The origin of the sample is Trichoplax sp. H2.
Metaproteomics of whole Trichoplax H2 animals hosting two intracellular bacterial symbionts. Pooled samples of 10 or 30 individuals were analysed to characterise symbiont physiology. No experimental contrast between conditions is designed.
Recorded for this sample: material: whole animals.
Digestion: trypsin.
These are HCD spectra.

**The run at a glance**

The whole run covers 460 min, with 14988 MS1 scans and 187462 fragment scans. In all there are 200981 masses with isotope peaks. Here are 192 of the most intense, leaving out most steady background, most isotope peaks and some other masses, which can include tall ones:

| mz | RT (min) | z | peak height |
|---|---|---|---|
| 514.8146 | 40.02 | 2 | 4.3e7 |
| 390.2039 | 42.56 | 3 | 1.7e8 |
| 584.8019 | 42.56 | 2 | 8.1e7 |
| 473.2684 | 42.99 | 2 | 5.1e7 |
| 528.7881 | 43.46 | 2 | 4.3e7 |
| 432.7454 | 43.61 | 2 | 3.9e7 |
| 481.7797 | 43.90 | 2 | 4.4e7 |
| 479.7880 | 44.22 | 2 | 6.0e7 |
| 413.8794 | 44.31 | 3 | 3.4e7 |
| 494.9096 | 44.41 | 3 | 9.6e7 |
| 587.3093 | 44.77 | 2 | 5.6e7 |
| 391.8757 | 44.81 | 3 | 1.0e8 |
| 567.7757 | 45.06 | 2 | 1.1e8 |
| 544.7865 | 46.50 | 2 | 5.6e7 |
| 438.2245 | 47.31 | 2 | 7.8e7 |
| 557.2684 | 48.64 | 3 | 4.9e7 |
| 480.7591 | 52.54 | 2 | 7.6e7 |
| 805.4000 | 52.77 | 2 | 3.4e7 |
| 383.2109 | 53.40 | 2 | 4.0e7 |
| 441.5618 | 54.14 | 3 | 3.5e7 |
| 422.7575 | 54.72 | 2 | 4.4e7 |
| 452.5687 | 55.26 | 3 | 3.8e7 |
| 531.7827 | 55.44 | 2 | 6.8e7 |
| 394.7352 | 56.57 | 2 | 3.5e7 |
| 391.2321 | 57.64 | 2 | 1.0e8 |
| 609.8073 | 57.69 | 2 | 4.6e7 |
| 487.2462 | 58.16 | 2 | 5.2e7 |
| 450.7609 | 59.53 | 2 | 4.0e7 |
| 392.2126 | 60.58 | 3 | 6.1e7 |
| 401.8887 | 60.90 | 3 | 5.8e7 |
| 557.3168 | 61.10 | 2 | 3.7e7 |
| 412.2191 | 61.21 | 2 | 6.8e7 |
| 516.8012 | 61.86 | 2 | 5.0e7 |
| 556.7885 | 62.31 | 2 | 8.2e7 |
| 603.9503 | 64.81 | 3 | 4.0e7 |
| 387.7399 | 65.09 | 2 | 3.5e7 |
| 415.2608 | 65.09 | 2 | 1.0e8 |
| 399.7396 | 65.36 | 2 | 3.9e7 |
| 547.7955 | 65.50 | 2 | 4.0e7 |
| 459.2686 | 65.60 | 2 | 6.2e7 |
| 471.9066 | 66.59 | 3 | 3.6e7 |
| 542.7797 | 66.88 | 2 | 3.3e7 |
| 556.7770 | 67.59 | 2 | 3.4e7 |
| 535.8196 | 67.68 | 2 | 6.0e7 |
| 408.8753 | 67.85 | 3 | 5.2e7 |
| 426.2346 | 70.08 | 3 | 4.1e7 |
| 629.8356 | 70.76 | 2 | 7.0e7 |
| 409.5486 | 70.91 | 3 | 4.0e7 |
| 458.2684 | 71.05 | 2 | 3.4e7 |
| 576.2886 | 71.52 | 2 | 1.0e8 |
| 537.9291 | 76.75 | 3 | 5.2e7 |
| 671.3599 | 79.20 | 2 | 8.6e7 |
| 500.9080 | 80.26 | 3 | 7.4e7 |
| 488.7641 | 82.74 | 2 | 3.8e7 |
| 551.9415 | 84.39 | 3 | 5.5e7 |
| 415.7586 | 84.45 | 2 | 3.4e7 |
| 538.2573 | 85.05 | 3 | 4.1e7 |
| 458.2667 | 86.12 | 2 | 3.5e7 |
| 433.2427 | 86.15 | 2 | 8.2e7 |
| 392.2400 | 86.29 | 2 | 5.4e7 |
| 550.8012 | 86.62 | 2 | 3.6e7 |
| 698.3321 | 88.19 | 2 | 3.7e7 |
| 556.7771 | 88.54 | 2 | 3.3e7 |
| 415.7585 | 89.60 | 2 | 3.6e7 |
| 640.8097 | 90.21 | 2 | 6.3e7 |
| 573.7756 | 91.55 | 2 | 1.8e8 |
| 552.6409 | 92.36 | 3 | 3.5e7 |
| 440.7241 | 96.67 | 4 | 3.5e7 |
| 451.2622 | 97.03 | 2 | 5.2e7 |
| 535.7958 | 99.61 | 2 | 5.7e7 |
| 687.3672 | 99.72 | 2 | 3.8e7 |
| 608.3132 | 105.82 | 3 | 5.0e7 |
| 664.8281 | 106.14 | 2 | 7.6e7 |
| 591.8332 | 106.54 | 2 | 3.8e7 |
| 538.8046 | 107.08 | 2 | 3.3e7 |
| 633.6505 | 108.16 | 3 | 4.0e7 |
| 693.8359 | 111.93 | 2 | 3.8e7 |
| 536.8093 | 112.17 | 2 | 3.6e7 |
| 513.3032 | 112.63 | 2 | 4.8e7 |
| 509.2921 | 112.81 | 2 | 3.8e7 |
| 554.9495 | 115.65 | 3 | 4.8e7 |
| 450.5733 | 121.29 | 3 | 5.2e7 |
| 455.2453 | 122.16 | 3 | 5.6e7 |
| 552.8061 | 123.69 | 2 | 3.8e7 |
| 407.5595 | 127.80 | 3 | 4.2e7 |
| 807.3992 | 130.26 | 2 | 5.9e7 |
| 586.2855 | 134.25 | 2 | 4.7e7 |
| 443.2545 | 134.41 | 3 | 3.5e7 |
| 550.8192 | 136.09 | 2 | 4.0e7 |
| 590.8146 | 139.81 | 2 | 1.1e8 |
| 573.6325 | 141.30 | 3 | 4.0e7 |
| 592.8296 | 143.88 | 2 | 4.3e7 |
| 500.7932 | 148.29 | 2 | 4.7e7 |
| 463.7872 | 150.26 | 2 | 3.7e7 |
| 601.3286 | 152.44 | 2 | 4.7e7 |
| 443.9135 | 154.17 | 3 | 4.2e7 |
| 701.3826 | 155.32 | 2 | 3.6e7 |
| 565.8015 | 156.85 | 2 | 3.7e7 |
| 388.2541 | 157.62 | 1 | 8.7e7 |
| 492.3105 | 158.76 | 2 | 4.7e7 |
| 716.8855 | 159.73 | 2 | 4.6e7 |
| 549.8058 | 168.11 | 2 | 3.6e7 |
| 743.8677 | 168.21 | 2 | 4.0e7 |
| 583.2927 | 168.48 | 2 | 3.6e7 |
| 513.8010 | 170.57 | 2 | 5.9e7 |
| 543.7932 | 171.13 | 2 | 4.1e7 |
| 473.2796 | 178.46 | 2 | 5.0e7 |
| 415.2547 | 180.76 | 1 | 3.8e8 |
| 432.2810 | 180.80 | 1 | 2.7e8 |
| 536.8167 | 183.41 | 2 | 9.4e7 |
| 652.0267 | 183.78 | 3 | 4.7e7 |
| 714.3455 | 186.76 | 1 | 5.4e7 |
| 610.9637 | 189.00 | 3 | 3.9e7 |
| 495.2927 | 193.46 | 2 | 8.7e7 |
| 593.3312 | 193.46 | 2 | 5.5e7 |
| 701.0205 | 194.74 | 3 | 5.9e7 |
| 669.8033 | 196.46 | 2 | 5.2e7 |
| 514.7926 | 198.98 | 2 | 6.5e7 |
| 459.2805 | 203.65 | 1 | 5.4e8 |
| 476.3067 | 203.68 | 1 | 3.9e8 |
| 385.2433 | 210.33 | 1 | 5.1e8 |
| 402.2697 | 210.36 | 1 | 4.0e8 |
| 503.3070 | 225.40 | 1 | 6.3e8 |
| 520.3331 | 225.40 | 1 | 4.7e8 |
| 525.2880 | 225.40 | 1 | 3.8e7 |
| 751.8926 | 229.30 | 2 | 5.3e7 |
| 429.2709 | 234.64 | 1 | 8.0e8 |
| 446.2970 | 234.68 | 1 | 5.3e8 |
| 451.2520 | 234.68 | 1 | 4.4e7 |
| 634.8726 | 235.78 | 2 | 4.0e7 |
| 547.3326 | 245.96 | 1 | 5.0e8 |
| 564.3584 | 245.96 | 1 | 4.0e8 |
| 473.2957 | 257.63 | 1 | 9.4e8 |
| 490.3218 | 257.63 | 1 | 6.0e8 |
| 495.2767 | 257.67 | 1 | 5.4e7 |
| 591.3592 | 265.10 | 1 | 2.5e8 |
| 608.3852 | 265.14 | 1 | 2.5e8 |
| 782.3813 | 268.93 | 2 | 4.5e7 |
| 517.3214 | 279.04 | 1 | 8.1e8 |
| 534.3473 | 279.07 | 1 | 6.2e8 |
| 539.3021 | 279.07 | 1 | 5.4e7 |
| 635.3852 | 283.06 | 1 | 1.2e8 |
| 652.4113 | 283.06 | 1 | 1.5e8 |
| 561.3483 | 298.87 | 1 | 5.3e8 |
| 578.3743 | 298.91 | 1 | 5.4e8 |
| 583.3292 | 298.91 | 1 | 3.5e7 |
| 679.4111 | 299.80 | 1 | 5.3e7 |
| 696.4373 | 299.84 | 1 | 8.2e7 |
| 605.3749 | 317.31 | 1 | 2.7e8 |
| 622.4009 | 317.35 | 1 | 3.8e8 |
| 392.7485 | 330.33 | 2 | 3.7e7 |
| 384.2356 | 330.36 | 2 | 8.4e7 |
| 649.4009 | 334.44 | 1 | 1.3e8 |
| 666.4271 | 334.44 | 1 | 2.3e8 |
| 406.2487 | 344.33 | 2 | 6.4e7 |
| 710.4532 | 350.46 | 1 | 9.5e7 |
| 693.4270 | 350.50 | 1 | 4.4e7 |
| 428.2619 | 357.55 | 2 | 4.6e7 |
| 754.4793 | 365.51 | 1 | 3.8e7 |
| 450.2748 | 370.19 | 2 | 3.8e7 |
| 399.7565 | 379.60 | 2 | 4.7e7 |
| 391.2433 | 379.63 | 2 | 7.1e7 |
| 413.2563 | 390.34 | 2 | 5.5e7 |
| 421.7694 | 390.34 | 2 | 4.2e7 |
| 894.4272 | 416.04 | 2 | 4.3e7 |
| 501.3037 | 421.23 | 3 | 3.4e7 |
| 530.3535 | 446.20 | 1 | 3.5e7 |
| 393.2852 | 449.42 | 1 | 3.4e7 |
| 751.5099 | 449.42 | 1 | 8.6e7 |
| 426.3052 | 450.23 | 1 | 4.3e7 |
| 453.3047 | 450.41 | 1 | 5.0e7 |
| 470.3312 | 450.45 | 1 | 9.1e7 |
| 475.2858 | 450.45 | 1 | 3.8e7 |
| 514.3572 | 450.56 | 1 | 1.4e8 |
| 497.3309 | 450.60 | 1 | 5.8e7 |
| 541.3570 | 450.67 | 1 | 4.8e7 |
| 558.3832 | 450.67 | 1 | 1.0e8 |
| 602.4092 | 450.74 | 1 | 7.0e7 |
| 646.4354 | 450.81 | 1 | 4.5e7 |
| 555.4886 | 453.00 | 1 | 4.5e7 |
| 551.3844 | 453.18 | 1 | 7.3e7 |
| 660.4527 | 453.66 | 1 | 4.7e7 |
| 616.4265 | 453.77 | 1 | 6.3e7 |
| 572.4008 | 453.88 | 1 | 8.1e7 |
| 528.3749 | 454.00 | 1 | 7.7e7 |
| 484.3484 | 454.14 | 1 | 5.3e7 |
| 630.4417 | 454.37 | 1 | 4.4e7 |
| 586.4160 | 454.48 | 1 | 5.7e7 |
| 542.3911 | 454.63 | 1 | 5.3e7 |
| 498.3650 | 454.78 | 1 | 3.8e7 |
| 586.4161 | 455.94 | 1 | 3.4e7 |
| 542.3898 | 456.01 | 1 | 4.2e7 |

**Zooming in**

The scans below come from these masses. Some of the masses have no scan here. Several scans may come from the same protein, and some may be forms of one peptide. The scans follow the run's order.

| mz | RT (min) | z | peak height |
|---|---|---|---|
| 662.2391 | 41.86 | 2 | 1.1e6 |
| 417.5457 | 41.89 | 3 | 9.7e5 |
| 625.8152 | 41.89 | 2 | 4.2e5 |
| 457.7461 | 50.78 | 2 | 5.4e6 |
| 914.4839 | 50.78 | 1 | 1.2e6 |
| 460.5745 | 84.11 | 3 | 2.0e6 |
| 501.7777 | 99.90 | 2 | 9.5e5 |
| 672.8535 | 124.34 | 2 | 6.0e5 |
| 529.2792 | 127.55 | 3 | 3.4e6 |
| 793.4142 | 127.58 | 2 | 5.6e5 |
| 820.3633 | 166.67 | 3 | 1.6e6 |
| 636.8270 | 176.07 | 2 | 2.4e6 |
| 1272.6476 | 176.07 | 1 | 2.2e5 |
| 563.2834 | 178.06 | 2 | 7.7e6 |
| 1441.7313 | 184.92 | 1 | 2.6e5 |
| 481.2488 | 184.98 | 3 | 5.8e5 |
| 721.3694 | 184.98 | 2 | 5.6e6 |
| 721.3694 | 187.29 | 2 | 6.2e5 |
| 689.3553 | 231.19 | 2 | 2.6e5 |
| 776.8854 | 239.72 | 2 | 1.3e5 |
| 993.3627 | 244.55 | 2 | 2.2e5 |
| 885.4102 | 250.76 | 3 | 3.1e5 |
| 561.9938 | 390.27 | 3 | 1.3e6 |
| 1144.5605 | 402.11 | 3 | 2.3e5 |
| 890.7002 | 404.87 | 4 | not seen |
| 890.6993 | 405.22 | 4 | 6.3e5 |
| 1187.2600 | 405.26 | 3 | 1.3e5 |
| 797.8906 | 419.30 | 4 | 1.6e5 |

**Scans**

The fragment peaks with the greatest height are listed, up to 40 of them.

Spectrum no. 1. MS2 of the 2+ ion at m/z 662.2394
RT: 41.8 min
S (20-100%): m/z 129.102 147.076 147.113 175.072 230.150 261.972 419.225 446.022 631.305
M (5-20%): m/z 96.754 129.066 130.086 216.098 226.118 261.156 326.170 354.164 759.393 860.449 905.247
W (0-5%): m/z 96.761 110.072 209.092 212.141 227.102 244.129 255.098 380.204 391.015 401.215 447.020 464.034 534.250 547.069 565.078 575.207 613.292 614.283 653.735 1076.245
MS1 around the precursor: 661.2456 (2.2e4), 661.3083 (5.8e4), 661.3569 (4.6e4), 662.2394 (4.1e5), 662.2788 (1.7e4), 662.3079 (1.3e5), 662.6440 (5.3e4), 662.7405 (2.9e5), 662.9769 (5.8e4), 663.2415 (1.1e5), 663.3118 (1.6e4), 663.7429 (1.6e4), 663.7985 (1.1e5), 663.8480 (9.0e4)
Call: unidentified

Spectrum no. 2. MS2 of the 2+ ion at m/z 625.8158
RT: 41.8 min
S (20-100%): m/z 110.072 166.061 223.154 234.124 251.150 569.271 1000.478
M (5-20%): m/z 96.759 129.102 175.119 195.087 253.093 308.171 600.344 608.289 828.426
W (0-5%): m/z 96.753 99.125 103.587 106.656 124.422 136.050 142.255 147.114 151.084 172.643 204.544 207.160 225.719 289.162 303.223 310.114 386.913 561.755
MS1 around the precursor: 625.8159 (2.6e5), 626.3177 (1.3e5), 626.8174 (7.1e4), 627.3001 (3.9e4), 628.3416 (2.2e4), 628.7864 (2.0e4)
Call: IHGDNNPTINR, 0.99
Protein: Ras-related protein Rab-43 (TRIADDRAFT_24368, B3RUU3, Trichoplax adhaerens)
Explained peaks: y_1 = 175.119, y_2 = 289.162, y_5 = 600.344, y_7 = 828.426, y_9 = 1000.478, y_10++ = 569.271, b_2 = 251.150, b_3 = 308.171, a_2 = 223.154, internal HG = 195.087, internal HGD = 310.114, imm(H) = 110.072

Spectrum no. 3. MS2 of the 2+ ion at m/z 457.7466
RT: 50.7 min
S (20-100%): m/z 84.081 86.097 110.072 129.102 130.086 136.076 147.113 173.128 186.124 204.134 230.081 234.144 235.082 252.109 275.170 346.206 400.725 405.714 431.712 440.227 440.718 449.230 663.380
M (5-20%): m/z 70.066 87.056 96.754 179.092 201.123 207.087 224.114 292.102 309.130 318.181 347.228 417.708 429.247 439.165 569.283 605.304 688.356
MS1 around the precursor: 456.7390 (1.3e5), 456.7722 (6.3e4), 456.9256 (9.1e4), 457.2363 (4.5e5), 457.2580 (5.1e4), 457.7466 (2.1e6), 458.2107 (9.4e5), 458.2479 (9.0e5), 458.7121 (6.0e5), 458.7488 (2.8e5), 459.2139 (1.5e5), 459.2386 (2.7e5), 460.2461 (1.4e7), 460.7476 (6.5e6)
Call: NHGFLAAGK, 0.99
Protein: Class II aldolase/adducin N-terminal domain-containing protein (TRIADDRAFT_3859, B3RT80, Trichoplax adhaerens)
Explained peaks: y_1 = 147.113, y_2 = 204.134, y_3 = 275.170, y_4 = 346.206, y_7 = 663.380, y_8++ = 400.725, b_2 = 252.109, b_3 = 309.130, b_5 = 569.283, y_1-H2O = 129.102, y_1-NH3 = 130.086, y_2-H2O = 186.124, b_2-NH3 = 235.082, b_3-NH3 = 292.102, a_1 = 87.056, a_2 = 224.114, prec-NH3++ = 449.230, internal GFL = 318.181, imm(K-NH3) = 84.081, imm(L/I) = 86.097, imm(H) = 110.072

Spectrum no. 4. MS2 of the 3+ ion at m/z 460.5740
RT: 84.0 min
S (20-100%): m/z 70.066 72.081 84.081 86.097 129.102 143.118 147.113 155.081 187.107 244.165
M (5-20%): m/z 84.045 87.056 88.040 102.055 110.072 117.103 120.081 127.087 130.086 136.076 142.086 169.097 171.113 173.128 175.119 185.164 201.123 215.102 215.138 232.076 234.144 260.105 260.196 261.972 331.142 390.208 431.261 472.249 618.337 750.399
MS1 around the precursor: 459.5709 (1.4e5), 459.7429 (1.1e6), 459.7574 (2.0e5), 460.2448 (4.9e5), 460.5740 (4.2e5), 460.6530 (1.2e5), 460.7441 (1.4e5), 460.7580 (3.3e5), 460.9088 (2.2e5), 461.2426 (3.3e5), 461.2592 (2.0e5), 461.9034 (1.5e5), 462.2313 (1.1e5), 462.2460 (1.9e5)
Call: DVVC[+57.0215]AIHLHTSK, 0.90
Protein: Class II aldolase/adducin N-terminal domain-containing protein (TRIADDRAFT_3859, B3RT80, Trichoplax adhaerens)
Explained peaks: y_1 = 147.113, y_2 = 234.144, y_4 = 472.249, b_2 = 215.102, y_1-H2O = 129.102, y_1-NH3 = 130.086, a_1 = 88.040, a_2 = 187.107, internal C[+57.0215]A = 232.076, internal VC[+57.0215] = 260.105, internal VC[+57.0215]A = 331.142, imm(V) = 72.081, imm(K-NH3) = 84.081, imm(L/I) = 86.097, imm(H) = 110.072

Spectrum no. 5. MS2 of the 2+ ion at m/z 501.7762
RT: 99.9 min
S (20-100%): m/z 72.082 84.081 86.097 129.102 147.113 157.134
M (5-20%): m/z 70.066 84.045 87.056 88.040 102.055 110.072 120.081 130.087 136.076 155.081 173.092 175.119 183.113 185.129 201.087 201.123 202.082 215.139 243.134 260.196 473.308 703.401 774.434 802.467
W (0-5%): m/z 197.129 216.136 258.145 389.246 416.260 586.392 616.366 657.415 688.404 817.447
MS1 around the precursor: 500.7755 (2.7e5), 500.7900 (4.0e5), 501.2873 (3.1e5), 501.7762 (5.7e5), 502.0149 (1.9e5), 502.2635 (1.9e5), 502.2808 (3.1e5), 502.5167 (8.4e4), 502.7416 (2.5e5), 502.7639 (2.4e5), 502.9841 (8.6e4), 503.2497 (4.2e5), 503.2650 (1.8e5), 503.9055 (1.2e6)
Call: AESELAAAIK, 0.99
Protein: Uncharacterized protein (TRIADDRAFT_51344, B3RIJ9, Trichoplax adhaerens)
Explained peaks: y_1 = 147.113, y_2 = 260.196, y_5 = 473.308, y_6 = 586.392, y_8 = 802.467, b_2 = 201.087, y_1-H2O = 129.102, y_1-NH3 = 130.087, a_2 = 173.092, imm(E-H2O) = 84.045, imm(K-NH3) = 84.081, imm(L/I) = 86.097, imm(E) = 102.055

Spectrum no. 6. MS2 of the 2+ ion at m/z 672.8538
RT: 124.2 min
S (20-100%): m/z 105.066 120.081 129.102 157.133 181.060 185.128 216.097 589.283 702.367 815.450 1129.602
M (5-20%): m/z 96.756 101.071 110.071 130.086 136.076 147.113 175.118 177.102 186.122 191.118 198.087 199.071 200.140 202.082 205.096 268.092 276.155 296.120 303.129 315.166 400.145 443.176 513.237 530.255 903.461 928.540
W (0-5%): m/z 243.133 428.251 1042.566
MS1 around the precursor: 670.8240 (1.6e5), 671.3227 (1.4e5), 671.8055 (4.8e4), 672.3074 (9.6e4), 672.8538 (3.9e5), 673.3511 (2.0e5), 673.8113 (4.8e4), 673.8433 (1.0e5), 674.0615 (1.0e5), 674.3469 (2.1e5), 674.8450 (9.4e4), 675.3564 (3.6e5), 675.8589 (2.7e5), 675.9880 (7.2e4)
Call: SQSNILLPSEEK, 0.99
Protein: Ras-related protein Rab-43 (TRIADDRAFT_24368, B3RUU3, Trichoplax adhaerens)
Explained peaks: y_1 = 147.113, y_2 = 276.155, y_5 = 589.283, y_6 = 702.367, y_7 = 815.450, y_8 = 928.540, y_9 = 1042.566, y_10 = 1129.602, b_2 = 216.097, b_3 = 303.129, b_5 = 530.255, y_1-H2O = 129.102, y_1-NH3 = 130.086, b_2-H2O = 198.087, b_2-NH3 = 199.071, b_4-NH3 = 400.145, internal SN = 202.082, internal SNI = 315.166, internal SNIL = 428.251, internal PSEE = 443.176, imm(Q) = 101.071

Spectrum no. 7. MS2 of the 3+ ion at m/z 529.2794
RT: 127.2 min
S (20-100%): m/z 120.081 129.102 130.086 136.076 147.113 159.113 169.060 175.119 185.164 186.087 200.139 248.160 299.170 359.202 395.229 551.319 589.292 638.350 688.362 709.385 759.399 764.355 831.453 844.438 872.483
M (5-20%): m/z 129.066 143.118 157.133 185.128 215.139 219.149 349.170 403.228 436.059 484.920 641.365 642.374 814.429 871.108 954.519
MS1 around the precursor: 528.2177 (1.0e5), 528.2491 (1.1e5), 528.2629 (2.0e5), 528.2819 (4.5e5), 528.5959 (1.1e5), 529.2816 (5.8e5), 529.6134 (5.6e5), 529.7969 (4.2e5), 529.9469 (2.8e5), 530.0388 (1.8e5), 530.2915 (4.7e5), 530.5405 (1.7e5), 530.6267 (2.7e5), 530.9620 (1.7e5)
Call: ANKTEYGLASGVFTK, 0.99
Protein: 10-formyltetrahydrofolate dehydrogenase (TRIADDRAFT_37496, B3RUH8, Trichoplax adhaerens)
Explained peaks: y_1 = 147.113, y_2 = 248.160, y_3 = 395.229, y_5 = 551.319, y_6 = 638.350, y_7 = 709.385, b_2 = 186.087, b_7 = 764.355, y_1-H2O = 129.102, y_1-NH3 = 130.086, y_8-NH3++ = 403.228, b_2-NH3 = 169.060, internal LA-CO = 157.133, internal LA = 185.128, imm(F) = 120.081, imm(Y) = 136.076

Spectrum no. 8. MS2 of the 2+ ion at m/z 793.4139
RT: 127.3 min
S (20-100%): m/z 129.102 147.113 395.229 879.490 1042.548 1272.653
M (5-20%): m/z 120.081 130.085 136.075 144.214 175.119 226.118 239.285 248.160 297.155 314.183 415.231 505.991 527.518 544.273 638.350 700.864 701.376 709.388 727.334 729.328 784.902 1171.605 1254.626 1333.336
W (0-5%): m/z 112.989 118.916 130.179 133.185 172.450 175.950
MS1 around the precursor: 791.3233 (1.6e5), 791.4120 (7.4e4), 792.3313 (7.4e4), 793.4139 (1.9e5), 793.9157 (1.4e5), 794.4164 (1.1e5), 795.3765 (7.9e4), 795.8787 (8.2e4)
The same neutral mass as scan 7, in a different charge state and at about the same time. Recurring here: that scan's y_1, y_2, y_3, y_6 and y_7.
Call: ANKTEYGLASGVFTK, 0.99
Protein: 10-formyltetrahydrofolate dehydrogenase (TRIADDRAFT_37496, B3RUH8, Trichoplax adhaerens)
Explained peaks: y_1 = 147.113, y_2 = 248.160, y_3 = 395.229, y_6 = 638.350, y_7 = 709.388, y_9 = 879.490, y_10 = 1042.548, y_11 = 1171.605, y_12 = 1272.653, y_13++ = 700.864, b_3 = 314.183, b_4 = 415.231, b_5 = 544.273, y_1-H2O = 129.102, y_1-NH3 = 130.085, y_12-H2O = 1254.626, b_3-NH3 = 297.155, prec-NH3++ = 784.902, imm(F) = 120.081, imm(Y) = 136.075

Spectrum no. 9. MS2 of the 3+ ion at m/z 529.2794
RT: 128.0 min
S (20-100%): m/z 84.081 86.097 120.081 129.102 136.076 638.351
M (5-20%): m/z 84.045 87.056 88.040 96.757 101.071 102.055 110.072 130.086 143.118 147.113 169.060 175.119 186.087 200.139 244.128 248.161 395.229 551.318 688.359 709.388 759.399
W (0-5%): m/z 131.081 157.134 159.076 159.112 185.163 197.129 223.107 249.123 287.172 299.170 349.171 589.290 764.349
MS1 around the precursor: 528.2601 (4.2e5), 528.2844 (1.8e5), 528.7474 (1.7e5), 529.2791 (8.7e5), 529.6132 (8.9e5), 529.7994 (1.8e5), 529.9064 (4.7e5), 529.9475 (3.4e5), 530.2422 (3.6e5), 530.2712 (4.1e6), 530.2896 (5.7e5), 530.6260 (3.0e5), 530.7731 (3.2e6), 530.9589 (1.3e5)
The same precursor as scan 7. Shared peaks include scan 7's b_2, b_7, y_1, y_2, y_3, y_5, y_6 and y_7.
Call: ANKTEYGLASGVFTK, 0.99
Protein: 10-formyltetrahydrofolate dehydrogenase (TRIADDRAFT_37496, B3RUH8, Trichoplax adhaerens)
Explained peaks: y_1 = 147.113, y_2 = 248.161, y_3 = 395.229, y_5 = 551.318, y_6 = 638.351, y_7 = 709.388, b_2 = 186.087, b_7 = 764.349, y_1-H2O = 129.102, y_1-NH3 = 130.086, b_2-NH3 = 169.060, internal AS-CO = 131.081, internal AS = 159.076, internal SGV = 244.128, internal FT = 249.123, imm(E-H2O) = 84.045, imm(K-NH3) = 84.081, imm(L/I) = 86.097, imm(N) = 87.056, imm(E) = 102.055, imm(F) = 120.081, imm(Y) = 136.076

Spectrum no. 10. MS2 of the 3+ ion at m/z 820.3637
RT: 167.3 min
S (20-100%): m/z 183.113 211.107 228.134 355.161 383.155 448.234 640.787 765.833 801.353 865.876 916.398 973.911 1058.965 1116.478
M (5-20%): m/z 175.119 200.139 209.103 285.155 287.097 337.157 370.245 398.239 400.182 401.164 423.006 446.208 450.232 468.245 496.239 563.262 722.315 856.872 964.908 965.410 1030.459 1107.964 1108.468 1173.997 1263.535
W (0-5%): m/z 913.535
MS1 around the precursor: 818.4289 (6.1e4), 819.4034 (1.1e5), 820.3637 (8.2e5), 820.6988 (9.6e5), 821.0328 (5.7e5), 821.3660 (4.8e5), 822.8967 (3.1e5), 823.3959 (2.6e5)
Call: no confident match

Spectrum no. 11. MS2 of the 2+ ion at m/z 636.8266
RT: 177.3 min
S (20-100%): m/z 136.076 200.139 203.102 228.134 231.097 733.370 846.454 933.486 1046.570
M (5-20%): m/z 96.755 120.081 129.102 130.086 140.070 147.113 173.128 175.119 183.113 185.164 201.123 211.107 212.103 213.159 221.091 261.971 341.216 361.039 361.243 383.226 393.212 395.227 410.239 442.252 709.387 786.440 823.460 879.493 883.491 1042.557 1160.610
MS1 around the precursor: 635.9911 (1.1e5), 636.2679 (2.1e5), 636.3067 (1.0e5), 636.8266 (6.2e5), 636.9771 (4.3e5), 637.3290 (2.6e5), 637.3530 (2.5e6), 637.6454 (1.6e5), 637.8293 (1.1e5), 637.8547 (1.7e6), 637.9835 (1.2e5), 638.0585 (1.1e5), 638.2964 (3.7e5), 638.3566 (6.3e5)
Against scan 8, the neutral mass is about 313.17 Da lighter. Shared peaks include that scan's y_1, y_3, y_7, y_9 and y_10. Shifted by that mass: scan 8's b_5 to 231.097 (b_2 here).
Call: TEYGLASGVFTK, 0.90
Protein: 10-formyltetrahydrofolate dehydrogenase (TRIADDRAFT_37496, B3RUH8, Trichoplax adhaerens)
Explained peaks: y_1 = 147.113, y_3 = 395.227, y_7 = 709.387, y_9 = 879.493, y_10 = 1042.557, b_2 = 231.097, y_1-H2O = 129.102, y_1-NH3 = 130.086, a_2 = 203.102, imm(F) = 120.081, imm(Y) = 136.076
Probable second peptide in the scan: INLSIQEDTLK, charge 2, m/z 637.35; its peaks: b_2 = 228.134, b_3 = 341.216, y_3 = 361.243, y_6 = 733.370, y_7 = 846.454, y_8 = 933.486, y_9 = 1046.570, y_10 = 1160.610

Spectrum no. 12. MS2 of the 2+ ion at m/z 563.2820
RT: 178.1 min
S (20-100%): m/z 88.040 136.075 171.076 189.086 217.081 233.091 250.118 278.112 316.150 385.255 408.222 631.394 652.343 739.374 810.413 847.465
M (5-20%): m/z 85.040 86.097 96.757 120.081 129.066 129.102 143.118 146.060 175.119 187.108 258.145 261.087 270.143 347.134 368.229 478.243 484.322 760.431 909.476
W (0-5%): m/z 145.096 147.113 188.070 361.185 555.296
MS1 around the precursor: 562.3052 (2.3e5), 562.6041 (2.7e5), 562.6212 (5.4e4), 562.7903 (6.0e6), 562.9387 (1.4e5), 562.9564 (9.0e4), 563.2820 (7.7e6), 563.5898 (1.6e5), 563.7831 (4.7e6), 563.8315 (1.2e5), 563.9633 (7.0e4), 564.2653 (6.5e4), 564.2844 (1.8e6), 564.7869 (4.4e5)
Call: TDVASPFGGFK, 0.99
Protein: 10-formyltetrahydrofolate dehydrogenase (TRIADDRAFT_37496, B3RUH8, Trichoplax adhaerens)
Explained peaks: y_1 = 147.113, y_4 = 408.222, y_5 = 555.296, y_6 = 652.343, y_7 = 739.374, y_8 = 810.413, y_9 = 909.476, b_2 = 217.081, b_3 = 316.150, y_1-H2O = 129.102, y_7-H2O++ = 361.185, a_2 = 189.086, internal VAS = 258.145, imm(D) = 88.040, imm(F) = 120.081
Probable second peptide in the scan: NYSEFVPLR, charge 2, m/z 562.79; its peaks: y_1 = 175.119, b_2 = 278.112, y_3 = 385.255, y_4 = 484.322, y_5 = 631.394, y_6 = 760.431, y_7 = 847.465

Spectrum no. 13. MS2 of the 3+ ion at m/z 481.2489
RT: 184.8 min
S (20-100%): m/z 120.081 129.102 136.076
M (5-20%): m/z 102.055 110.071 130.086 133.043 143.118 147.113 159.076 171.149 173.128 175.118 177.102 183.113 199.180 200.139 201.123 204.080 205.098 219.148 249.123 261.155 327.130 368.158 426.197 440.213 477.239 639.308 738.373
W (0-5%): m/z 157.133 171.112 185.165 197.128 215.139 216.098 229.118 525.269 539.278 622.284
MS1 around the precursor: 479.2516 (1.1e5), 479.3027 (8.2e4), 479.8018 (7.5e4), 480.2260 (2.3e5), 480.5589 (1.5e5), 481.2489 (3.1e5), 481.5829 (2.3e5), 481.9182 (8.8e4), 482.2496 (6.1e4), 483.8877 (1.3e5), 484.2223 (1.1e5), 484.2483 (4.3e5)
Call: LDAGTVFVNTYNK, 0.99
Protein: 10-formyltetrahydrofolate dehydrogenase (TRIADDRAFT_37496, B3RUH8, Trichoplax adhaerens)
Explained peaks: y_1 = 147.113, y_2 = 261.155, y_4 = 525.269, y_5 = 639.308, y_6 = 738.373, b_2 = 229.118, y_1-H2O = 129.102, y_1-NH3 = 130.086, y_5-NH3 = 622.284, b_5-H2O = 440.213, b_6-H2O = 539.278, a_2 = 201.123, internal GT = 159.076, internal NT = 216.098, imm(F) = 120.081, imm(Y) = 136.076

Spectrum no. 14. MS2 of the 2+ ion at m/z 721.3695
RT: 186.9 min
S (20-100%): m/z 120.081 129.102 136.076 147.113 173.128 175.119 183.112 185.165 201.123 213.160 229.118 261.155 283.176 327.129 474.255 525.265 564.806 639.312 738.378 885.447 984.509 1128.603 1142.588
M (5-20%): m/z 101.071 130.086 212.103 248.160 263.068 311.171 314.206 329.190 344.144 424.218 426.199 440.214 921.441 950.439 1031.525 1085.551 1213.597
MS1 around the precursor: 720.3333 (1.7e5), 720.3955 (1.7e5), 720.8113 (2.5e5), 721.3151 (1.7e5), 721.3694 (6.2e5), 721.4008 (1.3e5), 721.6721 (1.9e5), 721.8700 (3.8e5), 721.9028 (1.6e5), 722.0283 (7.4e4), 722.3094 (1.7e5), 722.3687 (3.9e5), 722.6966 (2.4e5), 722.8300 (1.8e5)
The same neutral mass as scan 13, in a different charge state, but 2 min later. The peaks in common include that scan's b_2, y_1, y_2, y_4, y_5 and y_6.
Call: LDAGTVFVNTYNK, 0.99
Protein: 10-formyltetrahydrofolate dehydrogenase (TRIADDRAFT_37496, B3RUH8, Trichoplax adhaerens)
Explained peaks: y_1 = 147.113, y_2 = 261.155, y_3 = 424.218, y_4 = 525.265, y_5 = 639.312, y_6 = 738.378, y_7 = 885.447, y_8 = 984.509, y_9 = 1085.551, y_10 = 1142.588, b_2 = 229.118, y_1-H2O = 129.102, y_1-NH3 = 130.086, b_5-H2O = 440.214, a_2 = 201.123, imm(F) = 120.081, imm(Y) = 136.076

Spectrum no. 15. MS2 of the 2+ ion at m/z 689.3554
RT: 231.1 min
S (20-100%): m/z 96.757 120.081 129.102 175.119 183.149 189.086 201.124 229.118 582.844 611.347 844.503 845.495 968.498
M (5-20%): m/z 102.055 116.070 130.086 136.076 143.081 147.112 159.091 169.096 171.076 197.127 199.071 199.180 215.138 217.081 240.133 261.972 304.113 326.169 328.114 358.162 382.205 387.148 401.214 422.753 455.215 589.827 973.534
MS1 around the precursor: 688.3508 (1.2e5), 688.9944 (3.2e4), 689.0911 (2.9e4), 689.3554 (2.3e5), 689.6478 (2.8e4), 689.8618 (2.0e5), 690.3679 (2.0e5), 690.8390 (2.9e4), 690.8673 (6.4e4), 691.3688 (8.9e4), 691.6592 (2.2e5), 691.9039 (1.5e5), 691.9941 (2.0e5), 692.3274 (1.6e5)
Call: STDTEPLQAIFR, 0.90
Protein: Uncharacterized protein (TRIADDRAFT_51344, B3RIJ9, Trichoplax adhaerens)
Explained peaks: y_1 = 175.119, y_7 = 844.503, y_7++ = 422.753, y_8 = 973.534, b_2 = 189.086, b_3 = 304.113, b_2-H2O = 171.076, b_4-H2O = 387.148, imm(E) = 102.055, imm(F) = 120.081

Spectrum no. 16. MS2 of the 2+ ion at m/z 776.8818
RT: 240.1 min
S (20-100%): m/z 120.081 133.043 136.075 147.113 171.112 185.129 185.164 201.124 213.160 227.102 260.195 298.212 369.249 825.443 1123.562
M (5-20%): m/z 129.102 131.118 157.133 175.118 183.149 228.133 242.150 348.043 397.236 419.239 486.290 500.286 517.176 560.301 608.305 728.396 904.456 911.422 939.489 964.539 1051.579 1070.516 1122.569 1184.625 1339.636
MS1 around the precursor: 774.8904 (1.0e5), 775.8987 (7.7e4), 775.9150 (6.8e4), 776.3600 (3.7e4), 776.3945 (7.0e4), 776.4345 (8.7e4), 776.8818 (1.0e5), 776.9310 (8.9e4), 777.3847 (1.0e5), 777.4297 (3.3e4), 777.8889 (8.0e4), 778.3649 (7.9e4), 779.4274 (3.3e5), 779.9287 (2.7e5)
Call: unassigned
Some peaks fit a peptide that may have been co-isolated: AILALMNPPAVQDAK, charge 2, m/z 776.43; its peaks: y_1 = 147.113, b_2 = 185.129, b_3 = 298.212, b_4 = 369.249, y_5 = 560.301, y_7 = 728.396, y_8 = 825.443, y_9 = 939.489

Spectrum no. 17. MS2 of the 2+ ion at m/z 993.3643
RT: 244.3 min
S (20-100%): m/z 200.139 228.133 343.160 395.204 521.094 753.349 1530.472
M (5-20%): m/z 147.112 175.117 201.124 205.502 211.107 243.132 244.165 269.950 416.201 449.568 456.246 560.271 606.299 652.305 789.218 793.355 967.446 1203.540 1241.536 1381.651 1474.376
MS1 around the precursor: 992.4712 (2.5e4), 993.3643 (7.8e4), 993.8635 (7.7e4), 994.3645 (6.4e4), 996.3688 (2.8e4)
Call: none found

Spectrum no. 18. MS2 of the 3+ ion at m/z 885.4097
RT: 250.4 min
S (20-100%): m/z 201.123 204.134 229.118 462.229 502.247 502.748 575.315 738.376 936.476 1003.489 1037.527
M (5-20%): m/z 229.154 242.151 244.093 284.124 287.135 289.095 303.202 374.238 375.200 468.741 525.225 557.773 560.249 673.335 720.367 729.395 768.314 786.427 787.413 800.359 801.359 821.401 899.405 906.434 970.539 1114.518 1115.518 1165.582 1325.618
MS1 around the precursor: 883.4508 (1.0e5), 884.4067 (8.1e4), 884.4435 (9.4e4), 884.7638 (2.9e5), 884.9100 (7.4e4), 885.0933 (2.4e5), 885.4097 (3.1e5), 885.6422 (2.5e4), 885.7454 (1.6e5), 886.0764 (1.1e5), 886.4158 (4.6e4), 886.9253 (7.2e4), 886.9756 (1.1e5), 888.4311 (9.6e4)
Call: no peptide assigned

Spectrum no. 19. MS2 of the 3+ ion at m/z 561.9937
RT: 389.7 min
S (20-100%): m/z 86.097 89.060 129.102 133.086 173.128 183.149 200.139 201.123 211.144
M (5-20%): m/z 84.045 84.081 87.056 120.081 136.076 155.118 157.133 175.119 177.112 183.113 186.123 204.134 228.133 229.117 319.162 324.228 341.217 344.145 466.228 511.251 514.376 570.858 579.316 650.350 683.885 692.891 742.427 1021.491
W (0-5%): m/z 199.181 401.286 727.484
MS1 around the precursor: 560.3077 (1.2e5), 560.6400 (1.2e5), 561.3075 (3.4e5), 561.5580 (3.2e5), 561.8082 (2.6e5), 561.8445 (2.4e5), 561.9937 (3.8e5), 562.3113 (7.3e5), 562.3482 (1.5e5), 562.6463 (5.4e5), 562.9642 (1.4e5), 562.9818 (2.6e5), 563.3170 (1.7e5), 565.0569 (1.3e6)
Call: SIVEDIGDKNVLLLR, 0.99
Protein: Class II aldolase/adducin N-terminal domain-containing protein (TRIADDRAFT_3859, B3RT80, Trichoplax adhaerens)
Explained peaks: y_1 = 175.119, y_3 = 401.286, y_4 = 514.376, y_6 = 727.484, y_10++ = 570.858, y_12++ = 692.891, y_13++ = 742.427, b_2 = 201.123, y_12-H2O++ = 683.885, b_2-H2O = 183.113, a_2 = 173.128, internal VE = 229.117, internal VED = 344.145, imm(E-H2O) = 84.045, imm(K-NH3) = 84.081, imm(L/I) = 86.097, imm(N) = 87.056

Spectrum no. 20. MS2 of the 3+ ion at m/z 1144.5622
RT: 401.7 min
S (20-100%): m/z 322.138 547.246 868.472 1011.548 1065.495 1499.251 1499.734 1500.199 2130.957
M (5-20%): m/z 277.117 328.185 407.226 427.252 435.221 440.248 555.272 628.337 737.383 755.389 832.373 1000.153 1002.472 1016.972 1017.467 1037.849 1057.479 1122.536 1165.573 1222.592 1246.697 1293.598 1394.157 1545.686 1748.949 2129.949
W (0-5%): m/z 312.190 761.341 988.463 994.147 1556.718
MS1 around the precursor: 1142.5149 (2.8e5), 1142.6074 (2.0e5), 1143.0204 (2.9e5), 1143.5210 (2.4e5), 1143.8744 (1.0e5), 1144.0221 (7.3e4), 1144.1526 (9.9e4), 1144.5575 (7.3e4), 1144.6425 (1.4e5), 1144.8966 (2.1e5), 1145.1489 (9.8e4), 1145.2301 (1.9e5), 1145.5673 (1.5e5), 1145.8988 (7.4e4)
Call: TGYLPLTQDSLIPGPIGYHDYQGIAVDENER, 0.90
Protein: Class II aldolase/adducin N-terminal domain-containing protein (TRIADDRAFT_3859, B3RT80, Trichoplax adhaerens)
Explained peaks: y_4 = 547.246, y_6 = 761.341, y_7 = 832.373, y_9 = 1002.472, y_11 = 1293.598, y_13 = 1545.686, y_17++ = 988.463, y_18++ = 1016.972, y_19 = 2129.949, y_19++ = 1065.495, y_25++ = 1394.157, b_3 = 322.138, b_4 = 435.221, a_4 = 407.226, internal PLT = 312.190, internal PLTQ = 440.248, internal PLTQD = 555.272, y_18++ isotope = 1017.467, y_19 isotope = 2130.957

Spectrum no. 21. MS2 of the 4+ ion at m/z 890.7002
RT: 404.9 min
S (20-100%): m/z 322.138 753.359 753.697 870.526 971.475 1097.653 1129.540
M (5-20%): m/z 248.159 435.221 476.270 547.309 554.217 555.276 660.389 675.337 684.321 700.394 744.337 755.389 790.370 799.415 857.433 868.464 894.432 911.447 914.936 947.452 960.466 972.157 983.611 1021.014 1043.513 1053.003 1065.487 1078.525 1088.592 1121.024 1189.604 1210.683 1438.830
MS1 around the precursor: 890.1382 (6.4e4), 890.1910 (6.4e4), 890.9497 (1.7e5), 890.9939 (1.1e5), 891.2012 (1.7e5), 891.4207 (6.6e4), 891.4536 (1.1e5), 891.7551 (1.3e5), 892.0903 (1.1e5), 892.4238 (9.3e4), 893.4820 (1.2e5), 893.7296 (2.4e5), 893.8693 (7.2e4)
Relative to scan 20, the neutral mass is about 128.11 Da heavier. Shared peaks include that scan's b_3 and b_4. Shifted by that mass, divided by the ion's charge: that scan's y_4 to 675.337 (y_5 here), y_7 to 960.466 (y_8 here), y_19++ to 1129.540 (y_20++ here).
Call: TGYLPLTQDSLIPGPIGYHDYQGIAVDENERK, 0.90
Protein: Class II aldolase/adducin N-terminal domain-containing protein (TRIADDRAFT_3859, B3RT80, Trichoplax adhaerens)
Explained peaks: y_5 = 675.337, y_6 = 790.370, y_8 = 960.466, y_20++ = 1129.540, y_20+++ = 753.359, b_3 = 322.138, b_4 = 435.221, b_11 = 1189.604, y_20-NH3++ = 1121.024, b_8-NH3 = 857.433, b_9-H2O = 971.475, internal PLTQD = 555.276, y_20+++ isotope = 753.697

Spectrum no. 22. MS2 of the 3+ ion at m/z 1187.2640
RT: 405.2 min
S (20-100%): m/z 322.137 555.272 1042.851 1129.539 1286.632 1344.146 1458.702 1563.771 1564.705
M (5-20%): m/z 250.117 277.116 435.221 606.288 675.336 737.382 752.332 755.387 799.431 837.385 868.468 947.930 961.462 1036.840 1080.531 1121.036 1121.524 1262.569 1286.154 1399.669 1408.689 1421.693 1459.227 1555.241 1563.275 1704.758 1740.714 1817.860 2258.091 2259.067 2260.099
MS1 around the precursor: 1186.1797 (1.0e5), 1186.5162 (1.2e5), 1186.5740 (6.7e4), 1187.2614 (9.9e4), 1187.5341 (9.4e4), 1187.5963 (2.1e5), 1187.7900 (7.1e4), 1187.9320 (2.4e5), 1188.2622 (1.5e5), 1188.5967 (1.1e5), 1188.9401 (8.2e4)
The same neutral mass as scan 21, in a different charge state and at about the same time. Shared peaks include that scan's b_3, b_4, y_5 and y_20++.
Call: TGYLPLTQDSLIPGPIGYHDYQGIAVDENERK, 0.60
Protein: Class II aldolase/adducin N-terminal domain-containing protein (TRIADDRAFT_3859, B3RT80, Trichoplax adhaerens), if the peptide is right
Explained peaks: y_5 = 675.336, y_12 = 1421.693, y_14++ = 837.385, y_20 = 2258.091, y_20++ = 1129.539, y_23++ = 1286.154, y_28++ = 1563.275, b_3 = 322.137, b_4 = 435.221, y_20-NH3++ = 1121.036, internal PLTQD = 555.272

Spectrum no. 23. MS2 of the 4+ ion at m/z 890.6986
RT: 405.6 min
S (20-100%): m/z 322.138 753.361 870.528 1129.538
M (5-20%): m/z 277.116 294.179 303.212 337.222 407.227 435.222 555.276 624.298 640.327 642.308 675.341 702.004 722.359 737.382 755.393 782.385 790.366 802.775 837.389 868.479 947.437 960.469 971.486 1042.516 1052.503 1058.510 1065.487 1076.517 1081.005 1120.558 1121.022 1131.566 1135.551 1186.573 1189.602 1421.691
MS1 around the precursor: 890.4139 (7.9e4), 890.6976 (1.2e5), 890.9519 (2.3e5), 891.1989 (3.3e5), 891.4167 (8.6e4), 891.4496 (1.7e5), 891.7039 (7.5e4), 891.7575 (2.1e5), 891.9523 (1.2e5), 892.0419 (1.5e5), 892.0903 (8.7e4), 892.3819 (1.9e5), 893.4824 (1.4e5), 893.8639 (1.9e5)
The same precursor as scan 21. Shared peaks include scan 21's b_3, b_4, b_11, y_5, y_6, y_8, y_20++ and y_20+++.
Call: TGYLPLTQDSLIPGPIGYHDYQGIAVDENERK, 0.90
Protein: Class II aldolase/adducin N-terminal domain-containing protein (TRIADDRAFT_3859, B3RT80, Trichoplax adhaerens)
Explained peaks: y_2 = 303.212, y_5 = 675.341, y_6 = 790.366, y_8 = 960.469, y_12 = 1421.691, y_14++ = 837.389, y_16++ = 947.437, y_18++ = 1052.503, y_18+++ = 702.004, y_19++ = 1081.005, y_20++ = 1129.538, y_20+++ = 753.361, y_28+++ = 1042.516, b_3 = 322.138, b_4 = 435.222, b_10 = 1076.517, b_11 = 1189.602, y_20-NH3++ = 1121.022, b_9-H2O = 971.486, b_10-H2O = 1058.510, a_4 = 407.227, internal PLTQD = 555.276, internal PLTQDS = 642.308

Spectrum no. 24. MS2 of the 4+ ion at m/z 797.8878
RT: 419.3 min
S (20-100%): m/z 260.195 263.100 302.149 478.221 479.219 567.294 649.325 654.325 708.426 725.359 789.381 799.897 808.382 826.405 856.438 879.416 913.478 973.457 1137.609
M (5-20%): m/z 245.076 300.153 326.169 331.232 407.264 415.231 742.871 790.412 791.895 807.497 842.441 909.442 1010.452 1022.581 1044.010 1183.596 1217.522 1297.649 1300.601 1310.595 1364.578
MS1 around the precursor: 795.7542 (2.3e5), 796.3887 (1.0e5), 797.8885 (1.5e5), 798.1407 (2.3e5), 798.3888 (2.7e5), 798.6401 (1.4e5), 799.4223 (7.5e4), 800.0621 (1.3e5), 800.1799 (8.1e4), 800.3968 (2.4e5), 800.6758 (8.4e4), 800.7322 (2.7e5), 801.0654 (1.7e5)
Call: VSQDKDHFLINPFGLLFDEM[+15.9949]TASC[+57.0215]FIK, 0.99
Protein: Class II aldolase/adducin N-terminal domain-containing protein (TRIADDRAFT_3859, B3RT80, Trichoplax adhaerens)
Explained peaks: y_2 = 260.195, y_3 = 407.264, y_4 = 567.294, y_5 = 654.325, y_6 = 725.359, y_7 = 826.405, y_8 = 973.457, y_10 = 1217.522, y_11 = 1364.578, b_8++ = 479.219, b_10 = 1183.596, b_11 = 1297.649, b_11++ = 649.325, b_14++ = 799.897, b_15++ = 856.438, b_18++ = 1044.010, y_8-CH4SO = 909.442, y_8-H2O++ = 478.221, internal DE = 245.076, internal FD = 263.100, internal PFG = 302.149, internal PFGL = 415.231
Probable second peptide in the scan: LADLMEEHLEELATIETLDSGAVYTLALK, charge 4, m/z 797.91; its peaks: b_3 = 300.153, y_3 = 331.232, y_6 = 708.426, y_7 = 807.497, y_10 = 1022.581, y_11 = 1137.609

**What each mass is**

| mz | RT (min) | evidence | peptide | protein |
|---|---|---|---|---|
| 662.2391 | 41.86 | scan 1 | unknown | - |
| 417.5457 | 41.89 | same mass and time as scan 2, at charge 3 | IHGDNNPTINR | Ras-related protein Rab-43 (B3RUU3) |
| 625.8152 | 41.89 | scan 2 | IHGDNNPTINR | Ras-related protein Rab-43 (B3RUU3) |
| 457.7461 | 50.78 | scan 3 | NHGFLAAGK | Class II aldolase/adducin N-terminal domain-containing protein (B3RT80) |
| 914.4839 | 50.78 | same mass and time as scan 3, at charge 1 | NHGFLAAGK | Class II aldolase/adducin N-terminal domain-containing protein (B3RT80) |
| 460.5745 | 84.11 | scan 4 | DVVC[+57.0215]AIHLHTSK | Class II aldolase/adducin N-terminal domain-containing protein (B3RT80) |
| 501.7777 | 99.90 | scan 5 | AESELAAAIK | Uncharacterized protein (B3RIJ9) |
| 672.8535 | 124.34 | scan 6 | SQSNILLPSEEK | Ras-related protein Rab-43 (B3RUU3) |
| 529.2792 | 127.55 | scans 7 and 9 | ANKTEYGLASGVFTK | 10-formyltetrahydrofolate dehydrogenase (B3RUH8) |
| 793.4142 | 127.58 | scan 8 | ANKTEYGLASGVFTK | 10-formyltetrahydrofolate dehydrogenase (B3RUH8) |
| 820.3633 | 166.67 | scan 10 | unknown | - |
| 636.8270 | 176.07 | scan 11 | TEYGLASGVFTK | 10-formyltetrahydrofolate dehydrogenase (B3RUH8) |
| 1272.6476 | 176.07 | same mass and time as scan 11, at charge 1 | TEYGLASGVFTK | 10-formyltetrahydrofolate dehydrogenase (B3RUH8) |
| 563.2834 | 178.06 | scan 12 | TDVASPFGGFK | 10-formyltetrahydrofolate dehydrogenase (B3RUH8) |
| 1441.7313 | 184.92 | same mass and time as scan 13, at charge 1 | LDAGTVFVNTYNK | 10-formyltetrahydrofolate dehydrogenase (B3RUH8) |
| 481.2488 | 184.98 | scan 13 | LDAGTVFVNTYNK | 10-formyltetrahydrofolate dehydrogenase (B3RUH8) |
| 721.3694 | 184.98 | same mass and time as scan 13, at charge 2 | LDAGTVFVNTYNK | 10-formyltetrahydrofolate dehydrogenase (B3RUH8) |
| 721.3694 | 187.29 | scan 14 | LDAGTVFVNTYNK | 10-formyltetrahydrofolate dehydrogenase (B3RUH8) |
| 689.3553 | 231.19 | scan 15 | STDTEPLQAIFR | Uncharacterized protein (B3RIJ9) |
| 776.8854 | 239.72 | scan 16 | unknown | - |
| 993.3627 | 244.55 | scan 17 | unknown | - |
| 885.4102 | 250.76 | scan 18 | unknown | - |
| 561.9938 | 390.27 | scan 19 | SIVEDIGDKNVLLLR | Class II aldolase/adducin N-terminal domain-containing protein (B3RT80) |
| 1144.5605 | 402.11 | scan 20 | TGYLPLTQDSLIPGPIGYHDYQGIAVDENER | Class II aldolase/adducin N-terminal domain-containing protein (B3RT80) |
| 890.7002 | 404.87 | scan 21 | TGYLPLTQDSLIPGPIGYHDYQGIAVDENERK | Class II aldolase/adducin N-terminal domain-containing protein (B3RT80) |
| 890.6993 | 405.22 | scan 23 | TGYLPLTQDSLIPGPIGYHDYQGIAVDENERK | Class II aldolase/adducin N-terminal domain-containing protein (B3RT80) |
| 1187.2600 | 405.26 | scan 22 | TGYLPLTQDSLIPGPIGYHDYQGIAVDENERK (uncertain) | Class II aldolase/adducin N-terminal domain-containing protein (B3RT80), if the peptide is right |
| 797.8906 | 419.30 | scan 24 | VSQDKDHFLINPFGLLFDEM[+15.9949]TASC[+57.0215]FIK | Class II aldolase/adducin N-terminal domain-containing protein (B3RT80) |

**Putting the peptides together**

- Scans 2 and 6: 2 peptides of Ras-related protein Rab-43 (TRIADDRAFT_24368, B3RUU3, Trichoplax adhaerens). These scans cover residues 185-207 of its 215 residues.
- Scans 3, 4, 19, 20, 21, 23 and 24: 6 peptides of Class II aldolase/adducin N-terminal domain-containing protein (TRIADDRAFT_3859, B3RT80, Trichoplax adhaerens). These scans cover residues 49-75, 109-120 and 129-184 of its 217 residues. Scan 22 may belong here too.
- Scans 5 and 15: 2 peptides of Uncharacterized protein (TRIADDRAFT_51344, B3RIJ9, Trichoplax adhaerens). These scans cover residues 25-36 and 166-175 of its 229 residues.
- Scans 7, 8, 9, 11, 12, 13 and 14: 4 peptides of 10-formyltetrahydrofolate dehydrogenase (TRIADDRAFT_37496, B3RUH8, Trichoplax adhaerens). These scans cover residues 845-859 and 871-894 of its 921 residues.